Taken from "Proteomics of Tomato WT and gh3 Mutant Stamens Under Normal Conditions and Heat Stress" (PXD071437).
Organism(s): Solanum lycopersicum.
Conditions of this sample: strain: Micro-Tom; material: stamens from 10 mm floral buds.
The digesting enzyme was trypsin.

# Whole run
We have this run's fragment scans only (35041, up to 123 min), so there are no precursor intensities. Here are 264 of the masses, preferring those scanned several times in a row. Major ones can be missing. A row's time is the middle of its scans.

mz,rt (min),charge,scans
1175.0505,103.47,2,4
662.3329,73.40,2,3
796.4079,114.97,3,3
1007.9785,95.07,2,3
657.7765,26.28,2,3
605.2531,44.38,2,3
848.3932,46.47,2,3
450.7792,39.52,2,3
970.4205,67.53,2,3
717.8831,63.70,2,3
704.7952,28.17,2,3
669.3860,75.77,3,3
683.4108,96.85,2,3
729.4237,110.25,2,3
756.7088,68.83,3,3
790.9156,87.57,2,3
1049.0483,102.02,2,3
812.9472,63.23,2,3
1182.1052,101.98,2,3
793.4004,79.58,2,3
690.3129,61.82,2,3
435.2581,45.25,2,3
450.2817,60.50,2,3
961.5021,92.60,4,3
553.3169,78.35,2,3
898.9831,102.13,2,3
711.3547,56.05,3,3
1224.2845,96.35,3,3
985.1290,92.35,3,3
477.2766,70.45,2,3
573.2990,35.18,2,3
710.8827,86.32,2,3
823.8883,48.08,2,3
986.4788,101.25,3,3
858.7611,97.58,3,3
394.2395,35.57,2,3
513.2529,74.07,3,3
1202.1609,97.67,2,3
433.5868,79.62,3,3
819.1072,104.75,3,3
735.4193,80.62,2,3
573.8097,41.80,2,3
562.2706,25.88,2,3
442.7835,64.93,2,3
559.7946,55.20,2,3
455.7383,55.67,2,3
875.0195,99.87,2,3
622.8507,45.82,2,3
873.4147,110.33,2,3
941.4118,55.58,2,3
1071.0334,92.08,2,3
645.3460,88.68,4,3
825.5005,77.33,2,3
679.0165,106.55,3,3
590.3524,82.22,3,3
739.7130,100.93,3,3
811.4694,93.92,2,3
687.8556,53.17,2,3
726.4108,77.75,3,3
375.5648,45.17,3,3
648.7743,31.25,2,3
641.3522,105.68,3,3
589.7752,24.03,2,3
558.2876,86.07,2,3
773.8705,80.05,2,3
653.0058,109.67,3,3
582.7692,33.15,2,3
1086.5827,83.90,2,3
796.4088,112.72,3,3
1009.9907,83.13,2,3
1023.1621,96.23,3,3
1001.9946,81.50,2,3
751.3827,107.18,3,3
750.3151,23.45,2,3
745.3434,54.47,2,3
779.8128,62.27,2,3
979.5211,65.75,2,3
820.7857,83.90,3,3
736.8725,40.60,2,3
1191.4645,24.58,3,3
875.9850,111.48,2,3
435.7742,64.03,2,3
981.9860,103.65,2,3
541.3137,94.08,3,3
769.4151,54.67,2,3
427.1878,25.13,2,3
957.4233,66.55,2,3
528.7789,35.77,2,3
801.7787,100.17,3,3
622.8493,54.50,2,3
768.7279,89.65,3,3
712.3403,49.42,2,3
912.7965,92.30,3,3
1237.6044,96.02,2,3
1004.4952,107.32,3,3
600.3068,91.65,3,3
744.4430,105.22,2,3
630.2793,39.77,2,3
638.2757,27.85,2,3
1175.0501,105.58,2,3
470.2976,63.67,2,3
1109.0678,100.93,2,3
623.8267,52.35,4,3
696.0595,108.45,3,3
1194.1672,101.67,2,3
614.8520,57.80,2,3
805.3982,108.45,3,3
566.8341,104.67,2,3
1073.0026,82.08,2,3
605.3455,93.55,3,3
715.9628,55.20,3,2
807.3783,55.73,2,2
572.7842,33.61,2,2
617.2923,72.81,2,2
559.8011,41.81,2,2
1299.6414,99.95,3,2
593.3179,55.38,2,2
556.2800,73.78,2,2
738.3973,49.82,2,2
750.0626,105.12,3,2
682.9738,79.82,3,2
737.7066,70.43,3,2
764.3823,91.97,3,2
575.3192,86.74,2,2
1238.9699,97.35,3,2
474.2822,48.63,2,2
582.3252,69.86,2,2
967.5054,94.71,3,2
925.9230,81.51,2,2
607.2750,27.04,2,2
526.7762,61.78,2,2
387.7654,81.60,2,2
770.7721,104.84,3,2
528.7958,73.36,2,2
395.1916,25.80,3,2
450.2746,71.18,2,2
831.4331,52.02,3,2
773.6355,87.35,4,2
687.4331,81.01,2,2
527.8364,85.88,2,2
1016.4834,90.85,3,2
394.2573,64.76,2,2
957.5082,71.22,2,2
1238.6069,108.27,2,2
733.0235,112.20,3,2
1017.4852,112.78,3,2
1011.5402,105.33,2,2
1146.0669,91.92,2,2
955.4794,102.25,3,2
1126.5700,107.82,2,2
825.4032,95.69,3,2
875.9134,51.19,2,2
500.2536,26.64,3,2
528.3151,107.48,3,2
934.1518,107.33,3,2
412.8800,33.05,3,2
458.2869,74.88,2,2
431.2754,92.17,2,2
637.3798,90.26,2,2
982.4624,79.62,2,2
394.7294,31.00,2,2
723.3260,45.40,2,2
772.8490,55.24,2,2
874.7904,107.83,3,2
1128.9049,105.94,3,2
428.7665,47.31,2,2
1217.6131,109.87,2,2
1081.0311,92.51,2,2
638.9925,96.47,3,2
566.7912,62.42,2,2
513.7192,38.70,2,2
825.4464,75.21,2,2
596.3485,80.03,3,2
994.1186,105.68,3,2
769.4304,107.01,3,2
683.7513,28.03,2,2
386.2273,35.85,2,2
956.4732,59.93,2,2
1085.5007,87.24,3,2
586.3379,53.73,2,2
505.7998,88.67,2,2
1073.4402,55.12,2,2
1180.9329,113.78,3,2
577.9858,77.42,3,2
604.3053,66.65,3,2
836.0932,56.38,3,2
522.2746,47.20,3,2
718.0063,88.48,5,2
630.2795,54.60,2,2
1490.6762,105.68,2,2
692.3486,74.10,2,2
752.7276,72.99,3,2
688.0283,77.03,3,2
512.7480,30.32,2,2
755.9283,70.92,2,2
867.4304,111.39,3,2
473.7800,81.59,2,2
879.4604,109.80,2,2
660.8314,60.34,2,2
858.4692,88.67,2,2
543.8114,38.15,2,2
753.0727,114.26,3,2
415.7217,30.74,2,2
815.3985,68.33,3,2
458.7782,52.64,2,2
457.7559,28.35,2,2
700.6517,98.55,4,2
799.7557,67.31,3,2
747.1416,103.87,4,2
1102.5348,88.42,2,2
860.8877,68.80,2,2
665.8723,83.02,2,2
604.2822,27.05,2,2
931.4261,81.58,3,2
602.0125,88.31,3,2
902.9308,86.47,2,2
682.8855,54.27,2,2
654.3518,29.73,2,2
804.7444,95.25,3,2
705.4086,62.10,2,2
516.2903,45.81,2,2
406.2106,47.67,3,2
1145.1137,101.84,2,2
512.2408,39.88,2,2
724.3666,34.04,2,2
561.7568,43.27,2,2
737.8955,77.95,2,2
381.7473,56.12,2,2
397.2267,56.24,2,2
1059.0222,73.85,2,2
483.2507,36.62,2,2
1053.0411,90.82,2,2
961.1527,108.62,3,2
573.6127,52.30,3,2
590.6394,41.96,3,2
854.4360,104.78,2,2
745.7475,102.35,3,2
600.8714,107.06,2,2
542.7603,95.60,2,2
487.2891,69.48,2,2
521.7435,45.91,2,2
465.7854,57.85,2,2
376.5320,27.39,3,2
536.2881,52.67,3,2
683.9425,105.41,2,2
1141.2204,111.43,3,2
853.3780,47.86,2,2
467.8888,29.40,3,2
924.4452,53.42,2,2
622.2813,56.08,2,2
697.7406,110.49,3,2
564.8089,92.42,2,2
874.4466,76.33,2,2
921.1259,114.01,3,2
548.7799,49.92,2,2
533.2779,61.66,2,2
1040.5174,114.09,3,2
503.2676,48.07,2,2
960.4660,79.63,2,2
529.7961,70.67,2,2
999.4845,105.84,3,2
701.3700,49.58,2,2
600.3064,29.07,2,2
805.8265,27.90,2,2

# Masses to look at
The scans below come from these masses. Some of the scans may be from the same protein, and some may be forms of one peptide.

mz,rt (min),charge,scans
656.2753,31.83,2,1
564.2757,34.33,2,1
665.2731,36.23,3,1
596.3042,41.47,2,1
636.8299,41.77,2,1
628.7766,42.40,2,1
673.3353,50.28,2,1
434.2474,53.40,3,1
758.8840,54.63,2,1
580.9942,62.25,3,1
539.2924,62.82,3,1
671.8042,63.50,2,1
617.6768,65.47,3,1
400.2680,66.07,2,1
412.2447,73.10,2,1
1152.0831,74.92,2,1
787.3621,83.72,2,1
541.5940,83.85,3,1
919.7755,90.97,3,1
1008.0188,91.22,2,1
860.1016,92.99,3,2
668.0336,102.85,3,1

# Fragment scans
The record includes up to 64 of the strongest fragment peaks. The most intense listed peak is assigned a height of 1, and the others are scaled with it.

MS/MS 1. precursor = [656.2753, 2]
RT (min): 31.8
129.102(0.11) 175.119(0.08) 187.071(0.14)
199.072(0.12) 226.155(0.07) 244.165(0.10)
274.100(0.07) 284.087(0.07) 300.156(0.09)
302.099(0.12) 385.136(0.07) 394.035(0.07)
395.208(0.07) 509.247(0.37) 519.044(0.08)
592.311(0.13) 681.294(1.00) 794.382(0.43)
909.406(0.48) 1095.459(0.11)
Potential peptides:
#1 ESGEDLGDNGYR - 0.99
Peak identities:
175.119 → y1
395.208 → y3
509.247 → y4
681.294 → y6
794.382 → y7
909.406 → y8
1095.459 → y10
274.100 → b3
199.072 → b2-H2O
385.136 → b4-H2O
187.071 → internal GE
284.087 → internal GED-H2O
302.099 → internal GED

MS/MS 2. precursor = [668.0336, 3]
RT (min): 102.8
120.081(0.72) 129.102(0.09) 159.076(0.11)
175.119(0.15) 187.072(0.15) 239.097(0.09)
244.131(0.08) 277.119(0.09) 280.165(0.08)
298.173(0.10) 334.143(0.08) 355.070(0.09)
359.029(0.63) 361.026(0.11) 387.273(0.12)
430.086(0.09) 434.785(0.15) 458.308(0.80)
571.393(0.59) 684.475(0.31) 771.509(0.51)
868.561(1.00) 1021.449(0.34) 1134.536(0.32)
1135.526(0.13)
Potential peptides: not identified

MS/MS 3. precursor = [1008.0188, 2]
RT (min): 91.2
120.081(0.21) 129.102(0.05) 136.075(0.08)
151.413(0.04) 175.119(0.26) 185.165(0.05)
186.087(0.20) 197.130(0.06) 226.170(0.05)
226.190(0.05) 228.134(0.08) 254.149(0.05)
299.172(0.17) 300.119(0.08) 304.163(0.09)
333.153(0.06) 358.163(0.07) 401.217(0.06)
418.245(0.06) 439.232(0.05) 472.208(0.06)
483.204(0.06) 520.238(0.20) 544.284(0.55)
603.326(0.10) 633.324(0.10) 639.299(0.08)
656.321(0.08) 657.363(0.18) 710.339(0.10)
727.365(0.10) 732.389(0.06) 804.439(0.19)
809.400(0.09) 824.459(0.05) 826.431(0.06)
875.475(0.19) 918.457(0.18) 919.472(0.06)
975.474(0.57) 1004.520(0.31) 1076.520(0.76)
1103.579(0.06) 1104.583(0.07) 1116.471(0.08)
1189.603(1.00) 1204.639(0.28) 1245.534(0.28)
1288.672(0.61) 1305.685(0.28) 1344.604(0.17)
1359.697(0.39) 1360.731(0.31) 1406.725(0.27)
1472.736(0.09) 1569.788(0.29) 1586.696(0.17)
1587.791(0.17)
Potential peptides:
#1 ANLEDLAVLTGGEVISEER - 0.99
Peak identities:
175.119 → y1
304.163 → y2
520.238 → y4
633.324 → y5
732.389 → y6
918.457 → y8
975.474 → y9
1076.520 → y10
1189.603 → y11
1288.672 → y12
1359.697 → y13
186.087 → b2
299.172 → b3
656.321 → b6
727.365 → b7
826.431 → b8
1569.788 → y15-H2O
639.299 → b6-NH3
710.339 → b7-NH3
809.400 → b8-NH3
228.134 → internal NL
358.163 → internal LED
472.208 → internal NLED

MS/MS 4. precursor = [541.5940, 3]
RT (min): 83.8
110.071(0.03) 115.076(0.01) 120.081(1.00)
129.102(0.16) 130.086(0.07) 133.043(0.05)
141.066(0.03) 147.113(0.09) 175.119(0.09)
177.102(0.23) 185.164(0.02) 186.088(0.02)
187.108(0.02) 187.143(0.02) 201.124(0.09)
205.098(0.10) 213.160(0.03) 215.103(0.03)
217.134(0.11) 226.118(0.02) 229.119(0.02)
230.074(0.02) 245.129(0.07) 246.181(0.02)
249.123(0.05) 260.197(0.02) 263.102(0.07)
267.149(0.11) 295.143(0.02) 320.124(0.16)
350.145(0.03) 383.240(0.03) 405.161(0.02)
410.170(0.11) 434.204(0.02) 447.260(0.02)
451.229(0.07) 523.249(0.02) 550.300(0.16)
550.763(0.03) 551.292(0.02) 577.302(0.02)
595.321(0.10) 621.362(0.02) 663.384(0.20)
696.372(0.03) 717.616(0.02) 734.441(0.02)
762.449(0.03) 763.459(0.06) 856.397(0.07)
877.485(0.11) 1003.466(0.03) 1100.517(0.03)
Potential peptides:
#1 FFDLPFC[+57.0215]TPDHVK - 0.99
Peak identities:
147.113 → y1
246.181 → y2
383.240 → y3
595.321 → y5
696.372 → y6
856.397 → y7
1003.466 → y8
1100.517 → y9
550.763 → y9++
295.143 → b2
410.170 → b3
523.249 → b4
129.102 → y1-H2O
130.086 → y1-NH3
267.149 → a2
201.124 → internal DL-CO
217.134 → internal PF-CO
229.119 → internal DL
245.129 → internal PF
263.102 → internal FD
350.145 → internal PDH
405.161 → internal PFC[+57.0215]
110.071 → immonium H
120.081 → immonium F
133.043 → immonium C(cam)

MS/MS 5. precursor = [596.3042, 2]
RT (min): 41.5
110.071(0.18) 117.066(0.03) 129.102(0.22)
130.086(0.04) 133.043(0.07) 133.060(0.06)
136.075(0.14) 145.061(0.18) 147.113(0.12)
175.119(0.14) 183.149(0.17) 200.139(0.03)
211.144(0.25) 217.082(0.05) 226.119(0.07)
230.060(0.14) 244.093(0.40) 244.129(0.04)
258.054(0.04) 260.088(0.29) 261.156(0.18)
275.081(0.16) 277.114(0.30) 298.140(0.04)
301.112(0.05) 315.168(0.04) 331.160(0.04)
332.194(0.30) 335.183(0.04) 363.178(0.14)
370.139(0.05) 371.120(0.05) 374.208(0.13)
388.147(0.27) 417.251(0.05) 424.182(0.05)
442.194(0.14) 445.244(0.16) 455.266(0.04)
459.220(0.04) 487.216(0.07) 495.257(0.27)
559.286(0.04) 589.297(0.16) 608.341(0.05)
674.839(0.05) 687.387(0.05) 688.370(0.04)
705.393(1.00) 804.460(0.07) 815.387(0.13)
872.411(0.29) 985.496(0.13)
Potential peptides:
#1 SGDQVPLYANK - 0.99
Peak identities:
147.113 → y1
261.156 → y2
332.194 → y3
495.257 → y4
608.341 → y5
705.393 → y6
804.460 → y7
145.061 → b2
260.088 → b3
388.147 → b4
487.216 → b5
129.102 → y1-H2O
130.086 → y1-NH3
244.129 → y2-NH3
315.168 → y3-NH3
688.370 → y6-NH3
370.139 → b4-H2O
371.120 → b4-NH3
117.066 → a2
459.220 → a5
183.149 → internal PL-CO
211.144 → internal PL
244.093 → internal DQ
301.112 → internal GDQ
374.208 → internal PLY
445.244 → internal PLYA
559.286 → internal PLYAN
136.075 → immonium Y

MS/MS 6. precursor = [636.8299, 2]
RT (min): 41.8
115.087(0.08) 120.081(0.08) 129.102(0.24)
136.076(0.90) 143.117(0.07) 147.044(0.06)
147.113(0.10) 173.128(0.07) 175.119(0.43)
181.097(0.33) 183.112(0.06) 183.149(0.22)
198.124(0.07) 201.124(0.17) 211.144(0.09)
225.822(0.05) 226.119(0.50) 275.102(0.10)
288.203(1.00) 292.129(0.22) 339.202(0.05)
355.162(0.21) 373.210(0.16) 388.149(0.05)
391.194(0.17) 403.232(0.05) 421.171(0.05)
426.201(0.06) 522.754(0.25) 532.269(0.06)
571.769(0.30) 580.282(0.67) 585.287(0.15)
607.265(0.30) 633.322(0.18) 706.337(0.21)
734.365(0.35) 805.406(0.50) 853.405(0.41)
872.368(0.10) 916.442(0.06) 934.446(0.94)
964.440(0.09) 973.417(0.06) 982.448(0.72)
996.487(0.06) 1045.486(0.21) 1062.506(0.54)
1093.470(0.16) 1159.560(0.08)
Potential peptides:
#1 LPQEATTEDLR - 0.90
Peak identities:
175.119 → y1
288.203 → y2
403.232 → y3
532.269 → y4
633.322 → y5
734.365 → y6
805.406 → y7
934.446 → y8
1062.506 → y9
1159.560 → y10
580.282 → y10++
211.144 → b2
339.202 → b3
916.442 → y8-H2O
1045.486 → y9-NH3
522.754 → y9-H2O++
571.769 → y10-NH3++
183.149 → a2
198.124 → internal PQ-CO
226.119 → internal PQ
355.162 → internal PQE
426.201 → internal PQEA
Likely also present: YQEFVTDSER/2 at m/z 637.29, with b2 292.129, y3 391.194, b3 421.171, y5 607.265, y6 706.337, y7 853.405, y8 982.448

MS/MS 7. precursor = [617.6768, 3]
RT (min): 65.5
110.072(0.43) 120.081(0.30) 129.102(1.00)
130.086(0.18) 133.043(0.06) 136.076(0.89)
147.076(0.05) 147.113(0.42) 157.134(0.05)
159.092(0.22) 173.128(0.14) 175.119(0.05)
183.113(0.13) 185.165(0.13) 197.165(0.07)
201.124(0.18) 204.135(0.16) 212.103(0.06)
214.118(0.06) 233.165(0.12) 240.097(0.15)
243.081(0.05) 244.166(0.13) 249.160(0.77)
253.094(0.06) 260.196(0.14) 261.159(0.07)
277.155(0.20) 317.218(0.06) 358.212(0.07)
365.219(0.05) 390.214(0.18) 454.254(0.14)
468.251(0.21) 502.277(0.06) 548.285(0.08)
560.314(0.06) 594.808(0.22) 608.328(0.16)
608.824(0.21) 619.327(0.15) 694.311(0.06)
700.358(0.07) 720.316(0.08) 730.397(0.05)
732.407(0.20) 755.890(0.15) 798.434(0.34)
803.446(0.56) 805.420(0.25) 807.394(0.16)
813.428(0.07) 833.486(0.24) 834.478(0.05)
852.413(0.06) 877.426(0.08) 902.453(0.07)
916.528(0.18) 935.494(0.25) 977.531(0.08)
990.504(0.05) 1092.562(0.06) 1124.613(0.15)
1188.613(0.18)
Potential peptides:
#1 KIVNLDDHIALAC[+57.0215]AGLK - 0.99
Peak identities:
147.113 → y1
260.196 → y2
317.218 → y3
548.285 → y5
619.327 → y6
732.407 → y7
803.446 → y8
916.528 → y9
755.890 → y14++
805.420 → y15++
798.434 → b7
935.494 → b8
468.251 → b8++
560.314 → b10++
129.102 → y1-H2O
130.086 → y1-NH3
110.072 → immonium H
133.043 → immonium C(cam)

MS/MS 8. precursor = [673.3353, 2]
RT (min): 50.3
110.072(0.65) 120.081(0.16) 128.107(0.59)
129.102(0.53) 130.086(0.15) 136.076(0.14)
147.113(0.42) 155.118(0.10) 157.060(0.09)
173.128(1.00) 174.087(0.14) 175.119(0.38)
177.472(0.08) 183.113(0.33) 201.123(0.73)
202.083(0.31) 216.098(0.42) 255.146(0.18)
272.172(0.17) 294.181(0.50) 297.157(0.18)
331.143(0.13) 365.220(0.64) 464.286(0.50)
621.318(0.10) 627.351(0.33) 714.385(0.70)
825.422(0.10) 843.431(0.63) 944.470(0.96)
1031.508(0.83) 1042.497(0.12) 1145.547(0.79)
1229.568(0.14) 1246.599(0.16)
Potential peptides:
#1 VTNSTESYVAFK - 0.99
Peak identities:
147.113 → y1
294.181 → y2
365.220 → y3
464.286 → y4
627.351 → y5
714.385 → y6
843.431 → y7
944.470 → y8
1031.508 → y9
1145.547 → y10
1246.599 → y11
201.123 → b2
129.102 → y1-H2O
130.086 → y1-NH3
825.422 → y7-H2O
1229.568 → y11-NH3
183.113 → b2-H2O
297.157 → b3-H2O
173.128 → a2
174.087 → internal NS-CO
202.083 → internal NS
216.098 → internal TN
120.081 → immonium F
136.076 → immonium Y

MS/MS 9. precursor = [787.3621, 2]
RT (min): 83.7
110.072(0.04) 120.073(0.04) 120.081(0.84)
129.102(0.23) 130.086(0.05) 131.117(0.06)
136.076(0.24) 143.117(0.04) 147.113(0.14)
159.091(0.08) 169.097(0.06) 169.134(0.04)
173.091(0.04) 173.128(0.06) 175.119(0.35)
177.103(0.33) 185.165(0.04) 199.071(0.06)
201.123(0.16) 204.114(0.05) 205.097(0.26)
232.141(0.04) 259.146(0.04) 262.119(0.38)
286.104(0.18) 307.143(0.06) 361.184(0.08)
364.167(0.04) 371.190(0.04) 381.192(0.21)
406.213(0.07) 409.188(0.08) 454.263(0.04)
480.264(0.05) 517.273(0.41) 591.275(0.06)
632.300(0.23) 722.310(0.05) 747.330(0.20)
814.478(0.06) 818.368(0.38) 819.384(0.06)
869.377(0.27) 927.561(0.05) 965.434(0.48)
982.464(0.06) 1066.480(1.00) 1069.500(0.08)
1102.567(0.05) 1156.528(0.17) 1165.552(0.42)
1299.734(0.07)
Potential peptides:
#1 GFGFVTFADDGVADR - 0.90
Peak identities:
175.119 → y1
361.184 → y3
517.273 → y5
632.300 → y6
747.330 → y7
818.368 → y8
965.434 → y9
1066.480 → y10
1165.552 → y11
205.097 → b2
262.119 → b3
409.188 → b4
177.103 → a2
381.192 → a4
173.128 → internal VT-CO
201.123 → internal VT
120.081 → immonium F

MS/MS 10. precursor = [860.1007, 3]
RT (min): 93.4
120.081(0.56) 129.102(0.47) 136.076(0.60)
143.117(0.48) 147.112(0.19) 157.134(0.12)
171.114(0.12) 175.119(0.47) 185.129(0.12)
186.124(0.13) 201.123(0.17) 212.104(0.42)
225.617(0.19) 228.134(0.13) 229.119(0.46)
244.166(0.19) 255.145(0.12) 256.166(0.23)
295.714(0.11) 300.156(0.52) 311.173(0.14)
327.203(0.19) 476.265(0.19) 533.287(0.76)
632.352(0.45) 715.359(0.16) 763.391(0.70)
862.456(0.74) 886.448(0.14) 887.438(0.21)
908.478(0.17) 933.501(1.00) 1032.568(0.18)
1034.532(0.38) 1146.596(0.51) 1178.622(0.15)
Potential peptides: no confident match

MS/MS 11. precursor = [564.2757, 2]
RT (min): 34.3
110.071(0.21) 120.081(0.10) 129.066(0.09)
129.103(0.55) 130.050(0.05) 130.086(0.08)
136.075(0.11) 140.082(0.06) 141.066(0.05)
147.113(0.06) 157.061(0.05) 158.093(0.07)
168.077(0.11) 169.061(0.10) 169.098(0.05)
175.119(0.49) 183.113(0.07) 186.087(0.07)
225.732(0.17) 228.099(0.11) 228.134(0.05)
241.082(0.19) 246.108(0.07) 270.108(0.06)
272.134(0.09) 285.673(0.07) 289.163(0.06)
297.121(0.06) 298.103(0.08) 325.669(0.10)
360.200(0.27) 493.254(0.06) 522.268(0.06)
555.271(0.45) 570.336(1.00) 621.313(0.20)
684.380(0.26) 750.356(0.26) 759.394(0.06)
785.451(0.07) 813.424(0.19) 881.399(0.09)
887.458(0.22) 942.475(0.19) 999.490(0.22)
Potential peptides:
#1 QGEENPLANR - 0.99
Peak identities:
175.119 → y1
289.163 → y2
360.200 → y3
570.336 → y5
285.673 → y5++
684.380 → y6
813.424 → y7
942.475 → y8
999.490 → y9
186.087 → b2
272.134 → y2-NH3
168.077 → b2-H2O
169.061 → b2-NH3
297.121 → b3-H2O
298.103 → b3-NH3
158.093 → a2
555.271 → parent-H2O++
Likely also present: SSAMEQGFNR/2 at m/z 563.75, with b3 246.108, y4 493.254, y5 621.313, y6 750.356, y7 881.399

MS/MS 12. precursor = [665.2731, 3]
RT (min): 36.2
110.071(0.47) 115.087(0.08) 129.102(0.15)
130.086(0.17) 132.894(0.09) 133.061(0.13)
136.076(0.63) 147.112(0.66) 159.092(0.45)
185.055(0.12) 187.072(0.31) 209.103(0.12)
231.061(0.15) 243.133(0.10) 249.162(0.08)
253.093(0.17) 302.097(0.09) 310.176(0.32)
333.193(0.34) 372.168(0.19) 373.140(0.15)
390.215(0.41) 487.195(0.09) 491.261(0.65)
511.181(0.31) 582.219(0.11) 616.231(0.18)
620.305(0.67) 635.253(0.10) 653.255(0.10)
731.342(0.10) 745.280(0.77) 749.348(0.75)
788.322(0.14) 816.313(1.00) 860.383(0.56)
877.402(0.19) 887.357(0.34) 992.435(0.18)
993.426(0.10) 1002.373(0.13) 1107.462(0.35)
Potential peptides:
#1 YAHDEEAADDQEETGWK - 0.99
Peak identities:
147.112 → y1
333.193 → y2
390.215 → y3
491.261 → y4
620.305 → y5
749.348 → y6
877.402 → y7
992.435 → y8
1107.462 → y9
372.168 → b3
487.195 → b4
745.280 → b6
373.140 → b6++
816.313 → b7
887.357 → b8
1002.373 → b9
129.102 → y1-H2O
130.086 → y1-NH3
731.342 → y6-H2O
860.383 → y7-NH3
788.322 → a7
187.072 → internal AD
209.103 → internal AH
231.061 → internal DD
253.093 → internal HD
302.097 → internal ADD
511.181 → internal HDEE
110.071 → immonium H
136.076 → immonium Y
159.092 → immonium W

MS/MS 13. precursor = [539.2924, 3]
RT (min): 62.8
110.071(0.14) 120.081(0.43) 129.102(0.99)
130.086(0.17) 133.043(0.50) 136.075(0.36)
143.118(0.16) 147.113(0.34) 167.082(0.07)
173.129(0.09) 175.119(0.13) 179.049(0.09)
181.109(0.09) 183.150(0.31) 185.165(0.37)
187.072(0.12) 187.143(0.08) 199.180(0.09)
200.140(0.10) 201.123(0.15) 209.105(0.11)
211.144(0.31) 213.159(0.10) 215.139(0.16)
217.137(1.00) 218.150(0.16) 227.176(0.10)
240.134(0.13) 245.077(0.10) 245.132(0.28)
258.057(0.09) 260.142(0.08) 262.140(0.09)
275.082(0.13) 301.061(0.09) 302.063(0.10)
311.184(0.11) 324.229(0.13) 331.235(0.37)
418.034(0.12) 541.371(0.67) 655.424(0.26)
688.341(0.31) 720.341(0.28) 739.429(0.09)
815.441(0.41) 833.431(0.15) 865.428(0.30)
Potential peptides:
#1 MKELEGIC[+57.0215]NPIIAK - 0.99
Peak identities:
147.113 → y1
218.150 → y2
331.235 → y3
541.371 → y5
655.424 → y6
815.441 → y7
260.142 → b2
688.341 → b6
129.102 → y1-H2O
130.086 → y1-NH3
200.140 → y2-H2O
201.123 → y2-NH3
324.229 → internal PII
133.043 → immonium C(cam)

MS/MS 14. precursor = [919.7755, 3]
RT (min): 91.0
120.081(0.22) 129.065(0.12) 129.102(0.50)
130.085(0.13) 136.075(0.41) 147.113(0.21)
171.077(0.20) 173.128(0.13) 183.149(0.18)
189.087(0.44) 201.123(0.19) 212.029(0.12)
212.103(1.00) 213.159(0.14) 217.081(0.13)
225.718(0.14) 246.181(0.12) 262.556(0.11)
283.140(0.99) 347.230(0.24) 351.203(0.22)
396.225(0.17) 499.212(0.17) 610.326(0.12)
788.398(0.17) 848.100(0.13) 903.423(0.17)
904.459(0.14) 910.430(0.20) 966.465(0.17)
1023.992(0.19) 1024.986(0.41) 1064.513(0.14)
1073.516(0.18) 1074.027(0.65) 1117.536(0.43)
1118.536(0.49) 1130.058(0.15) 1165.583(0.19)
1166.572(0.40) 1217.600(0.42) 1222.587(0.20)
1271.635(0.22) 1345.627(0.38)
Potential peptides:
#1 TDPNALVDITEDKEVDVDFMYTVK - 0.99
Peak identities:
147.113 → y1
246.181 → y2
347.230 → y3
788.398 → y6
903.423 → y7
1117.536 → y9
1345.627 → y11
966.465 → y16++
1023.992 → y17++
1073.516 → y18++
1130.058 → y19++
1165.583 → y20++
1222.587 → y21++
217.081 → b2
499.212 → b5
129.102 → y1-H2O
130.085 → y1-NH3
1064.513 → y18-H2O++
189.087 → a2
283.140 → internal PNA
396.225 → internal PNAL
120.081 → immonium F
136.075 → immonium Y
1118.536 → y9 M+1

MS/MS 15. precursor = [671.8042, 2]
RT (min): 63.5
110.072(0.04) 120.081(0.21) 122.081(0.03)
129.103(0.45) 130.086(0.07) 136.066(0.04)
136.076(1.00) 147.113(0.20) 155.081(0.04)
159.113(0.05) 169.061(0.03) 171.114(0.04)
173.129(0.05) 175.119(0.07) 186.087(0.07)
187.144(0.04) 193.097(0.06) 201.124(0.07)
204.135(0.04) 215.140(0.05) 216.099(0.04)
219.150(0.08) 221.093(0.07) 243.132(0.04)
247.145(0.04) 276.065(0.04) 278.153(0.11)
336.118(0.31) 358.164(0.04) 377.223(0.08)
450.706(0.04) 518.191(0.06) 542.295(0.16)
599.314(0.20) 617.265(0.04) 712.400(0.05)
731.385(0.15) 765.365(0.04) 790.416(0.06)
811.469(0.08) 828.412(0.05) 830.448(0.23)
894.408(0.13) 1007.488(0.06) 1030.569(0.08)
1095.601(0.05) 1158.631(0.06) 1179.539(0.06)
Potential peptides:
#1 YGDLEDC[+57.0215]IVMK - 0.99
Peak identities:
147.113 → y1
278.153 → y2
377.223 → y3
765.365 → y6
894.408 → y7
1007.488 → y8
1179.539 → y10
221.093 → b2
336.118 → b3
129.103 → y1-H2O
130.086 → y1-NH3
193.097 → a2
215.140 → internal LE-CO
243.132 → internal LE
276.065 → internal DC[+57.0215]
358.164 → internal DLE
518.191 → internal LEDC[+57.0215]
136.076 → immonium Y
Likely also present: GQQSLVTWATPR/2 at m/z 672.36, with y1 175.119, b2 186.087, y6 731.385, y7 830.448, y9 1030.569, y10 1158.631

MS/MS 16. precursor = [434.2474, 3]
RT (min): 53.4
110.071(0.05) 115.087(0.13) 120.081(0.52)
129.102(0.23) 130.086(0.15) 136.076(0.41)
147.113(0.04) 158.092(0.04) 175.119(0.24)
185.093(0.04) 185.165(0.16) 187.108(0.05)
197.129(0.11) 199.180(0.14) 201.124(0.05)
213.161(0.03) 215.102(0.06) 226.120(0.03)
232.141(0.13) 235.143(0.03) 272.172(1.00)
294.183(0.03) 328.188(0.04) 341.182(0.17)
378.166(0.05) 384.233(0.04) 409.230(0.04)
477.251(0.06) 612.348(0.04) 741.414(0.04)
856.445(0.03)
Potential peptides:
#1 VLDVYVPKDPR - 0.65
Peak identities:
175.119 → y1
272.172 → y2
612.348 → y5
213.161 → b2
328.188 → b3
158.092 → y1-NH3
185.165 → a2
187.108 → internal DV-CO
197.129 → internal VP
215.102 → internal DV
341.182 → internal PKD
378.166 → internal DVY
136.076 → immonium Y

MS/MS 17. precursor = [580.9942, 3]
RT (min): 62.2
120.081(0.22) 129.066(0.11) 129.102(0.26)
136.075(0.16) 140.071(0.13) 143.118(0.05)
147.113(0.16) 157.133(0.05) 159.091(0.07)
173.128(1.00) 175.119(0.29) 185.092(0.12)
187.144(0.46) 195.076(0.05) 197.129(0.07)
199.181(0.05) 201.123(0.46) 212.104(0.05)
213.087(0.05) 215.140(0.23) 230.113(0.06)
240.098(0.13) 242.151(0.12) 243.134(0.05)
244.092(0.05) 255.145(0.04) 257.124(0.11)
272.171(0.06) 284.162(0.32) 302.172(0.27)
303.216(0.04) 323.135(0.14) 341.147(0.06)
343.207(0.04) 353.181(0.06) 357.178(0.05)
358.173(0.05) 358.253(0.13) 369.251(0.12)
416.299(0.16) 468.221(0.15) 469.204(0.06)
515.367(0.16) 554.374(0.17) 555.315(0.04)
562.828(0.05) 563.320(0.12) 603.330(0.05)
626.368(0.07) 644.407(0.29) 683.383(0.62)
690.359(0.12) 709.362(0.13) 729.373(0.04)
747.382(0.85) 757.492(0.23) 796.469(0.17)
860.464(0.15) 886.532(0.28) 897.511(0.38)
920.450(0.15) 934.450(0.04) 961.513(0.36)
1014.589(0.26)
Potential peptides:
#1 QTQQLQQELEVLKR - 0.99
Peak identities:
175.119 → y1
303.216 → y2
416.299 → y3
515.367 → y4
644.407 → y5
757.492 → y6
886.532 → y7
1014.589 → y8
230.113 → b2
358.173 → b3
562.828 → y9-H2O++
563.320 → y9-NH3++
683.383 → y11-H2O++
212.104 → b2-H2O
213.087 → b2-NH3
341.147 → b3-NH3
468.221 → b4-H2O
469.204 → b4-NH3
709.362 → b6-H2O

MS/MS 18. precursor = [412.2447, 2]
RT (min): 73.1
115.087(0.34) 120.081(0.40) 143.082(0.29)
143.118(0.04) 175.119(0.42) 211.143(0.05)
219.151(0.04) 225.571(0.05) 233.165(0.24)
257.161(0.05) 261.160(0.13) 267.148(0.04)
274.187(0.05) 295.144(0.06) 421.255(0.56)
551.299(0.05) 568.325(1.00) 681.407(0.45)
Potential peptides:
#1 AALFFVR - 0.99
Peak identities:
175.119 → y1
274.187 → y2
421.255 → y3
568.325 → y4
681.407 → y5
143.082 → b2
257.161 → y2-NH3
551.299 → y4-NH3
115.087 → a2
233.165 → internal LF-CO
261.160 → internal LF
267.148 → internal FF-CO
295.144 → internal FF
120.081 → immonium F

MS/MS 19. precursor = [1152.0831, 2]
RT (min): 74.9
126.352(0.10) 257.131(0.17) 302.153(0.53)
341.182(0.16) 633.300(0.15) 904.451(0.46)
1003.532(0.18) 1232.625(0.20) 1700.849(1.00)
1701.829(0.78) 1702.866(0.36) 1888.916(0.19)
Potential peptides:
#1 AVMISTPEEITQVGTISANGER - 0.90
Peak identities:
633.300 → y6
904.451 → y9
1003.532 → y10
1232.625 → y12
1700.849 → y16
1888.916 → y18
302.153 → b3

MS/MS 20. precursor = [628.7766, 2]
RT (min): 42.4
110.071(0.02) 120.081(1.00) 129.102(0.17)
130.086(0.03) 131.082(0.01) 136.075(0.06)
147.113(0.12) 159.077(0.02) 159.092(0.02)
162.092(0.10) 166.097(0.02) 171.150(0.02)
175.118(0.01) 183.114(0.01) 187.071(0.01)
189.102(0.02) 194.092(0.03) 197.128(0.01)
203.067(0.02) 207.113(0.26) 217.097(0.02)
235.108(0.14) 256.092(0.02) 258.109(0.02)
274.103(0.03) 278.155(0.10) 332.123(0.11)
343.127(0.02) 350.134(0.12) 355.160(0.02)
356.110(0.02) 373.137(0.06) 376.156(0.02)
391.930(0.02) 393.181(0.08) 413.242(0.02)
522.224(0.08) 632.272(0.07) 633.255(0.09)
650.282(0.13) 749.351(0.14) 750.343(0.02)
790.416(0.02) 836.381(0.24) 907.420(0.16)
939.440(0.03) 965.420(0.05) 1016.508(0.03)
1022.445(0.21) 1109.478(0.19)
Potential peptides:
#1 FSDASVQEDMK - 0.99
Peak identities:
147.113 → y1
278.155 → y2
393.181 → y3
522.224 → y4
650.282 → y5
749.351 → y6
836.381 → y7
907.420 → y8
1022.445 → y9
1109.478 → y10
235.108 → b2
350.134 → b3
129.102 → y1-H2O
130.086 → y1-NH3
376.156 → y3-NH3
632.272 → y5-H2O
633.255 → y5-NH3
217.097 → b2-H2O
332.123 → b3-H2O
207.113 → a2
131.082 → internal AS-CO
159.077 → internal AS
187.071 → internal DA
203.067 → internal SD
256.092 → internal SDA-H2O
258.109 → internal QE
274.103 → internal SDA
373.137 → internal QED
120.081 → immonium F

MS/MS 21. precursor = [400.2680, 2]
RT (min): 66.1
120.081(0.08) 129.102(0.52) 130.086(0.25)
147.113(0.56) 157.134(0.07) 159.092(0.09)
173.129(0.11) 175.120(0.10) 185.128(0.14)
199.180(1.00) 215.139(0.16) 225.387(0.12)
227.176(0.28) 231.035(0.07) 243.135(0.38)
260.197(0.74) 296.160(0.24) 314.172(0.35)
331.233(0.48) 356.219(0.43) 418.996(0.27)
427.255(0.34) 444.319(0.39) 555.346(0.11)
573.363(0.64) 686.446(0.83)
Potential peptides:
#1 ILELALK - 0.99
Peak identities:
147.113 → y1
260.197 → y2
331.233 → y3
444.319 → y4
573.363 → y5
686.446 → y6
227.176 → b2
356.219 → b3
129.102 → y1-H2O
130.086 → y1-NH3
555.346 → y5-H2O
199.180 → a2
157.134 → internal LA-CO
185.128 → internal LA
215.139 → internal LE-CO
243.135 → internal LE
296.160 → internal ELA-H2O
314.172 → internal ELA
427.255 → internal LELA

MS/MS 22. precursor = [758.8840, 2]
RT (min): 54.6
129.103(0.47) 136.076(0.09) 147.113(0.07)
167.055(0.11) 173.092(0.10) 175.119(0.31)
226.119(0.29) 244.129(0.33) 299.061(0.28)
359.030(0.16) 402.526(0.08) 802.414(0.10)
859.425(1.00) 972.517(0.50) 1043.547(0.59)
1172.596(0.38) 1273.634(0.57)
Potential peptides:
#1 DKTEALGEVLNGDR - 0.99
Peak identities:
175.119 → y1
802.414 → y7
859.425 → y8
972.517 → y9
1043.547 → y10
1172.596 → y11
1273.634 → y12
244.129 → b2
226.119 → b2-H2O

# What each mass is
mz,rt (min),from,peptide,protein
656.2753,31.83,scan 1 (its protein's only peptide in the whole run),ESGEDLGDNGYR,DUF7796 domain-containing protein (A0A3Q7GCD7) (rests on one peptide)
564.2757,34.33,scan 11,QGEENPLANR,Uncharacterized protein (A0A3Q7FVS7)
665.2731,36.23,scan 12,YAHDEEAADDQEETGWK,Transmembrane 9 superfamily member (A0A3Q7FZS4)
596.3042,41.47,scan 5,SGDQVPLYANK,Transmembrane 9 superfamily member (A0A3Q7FZS4)
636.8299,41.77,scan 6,LPQEATTEDLR,RRM domain-containing protein (A0A3Q7FYB8)
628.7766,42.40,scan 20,FSDASVQEDMK,HSC-I
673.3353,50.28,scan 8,VTNSTESYVAFK,MSP domain-containing protein (A0A3Q7HUF7)
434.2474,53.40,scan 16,VLDVYVPKDPR (uncertain),"RRM domain-containing protein (A0A3Q7FYB8), if the peptide is right"
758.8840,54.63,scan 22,DKTEALGEVLNGDR,a variant or close relative of Transmembrane 9 superfamily member (A0A3Q7FZS4)
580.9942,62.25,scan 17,QTQQLQQELEVLKR,MSP domain-containing protein (A0A3Q7HUF7)
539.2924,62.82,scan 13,MKELEGIC[+57.0215]NPIIAK,HSC-I
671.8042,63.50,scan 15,YGDLEDC[+57.0215]IVMK,RRM domain-containing protein (A0A3Q7FYB8)
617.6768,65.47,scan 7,KIVNLDDHIALAC[+57.0215]AGLK,PAD1
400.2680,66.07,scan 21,ILELALK,Uncharacterized protein (A0A3Q7FVS7)
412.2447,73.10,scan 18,AALFFVR,Transmembrane 9 superfamily member (A0A3Q7FZS4)
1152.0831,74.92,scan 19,AVMISTPEEITQVGTISANGER,Uncharacterized protein (A0A3Q7FVS7)
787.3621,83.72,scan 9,GFGFVTFADDGVADR,RRM domain-containing protein (A0A3Q7FYB8)
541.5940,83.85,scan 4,FFDLPFC[+57.0215]TPDHVK,Transmembrane 9 superfamily member (A0A3Q7FZS4)
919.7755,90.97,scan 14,TDPNALVDITEDKEVDVDFMYTVK,Transmembrane 9 superfamily member (A0A3Q7FZS4)
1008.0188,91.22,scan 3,ANLEDLAVLTGGEVISEER,Uncharacterized protein (A0A3Q7FVS7)
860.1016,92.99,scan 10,unknown,-
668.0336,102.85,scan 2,unknown,-

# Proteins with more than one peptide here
- Scans 3, 11, 19 and 21: 4 peptides of Uncharacterized protein (LOC101265626, A0A3Q7FVS7). These scans cover residues 165-186, 266-272, 317-335 and 556-565 of its 573 residues.
- Scans 4, 5, 12, 14, 18 and 22: 6 peptides of Transmembrane 9 superfamily member (LOC101265912, A0A3Q7FZS4) or of its close relatives.
- Scans 6, 9 and 15: 3 peptides of RRM domain-containing protein (LOC101267666, A0A3Q7FYB8). These scans cover residues 27-37, 244-254 and 279-293 of its 376 residues. Scan 16 may belong here too.
- Scans 8 and 17: 2 peptides of MSP domain-containing protein (LOC101245870, A0A3Q7HUF7). These scans cover residues 32-43 and 164-177 of its 220 residues.
- Scans 13 and 20: 2 peptides of Heat shock cognate 70 kDa protein 1 (HSC-I, P24629). These scans cover residues 81-91 and 604-617 of its 650 residues.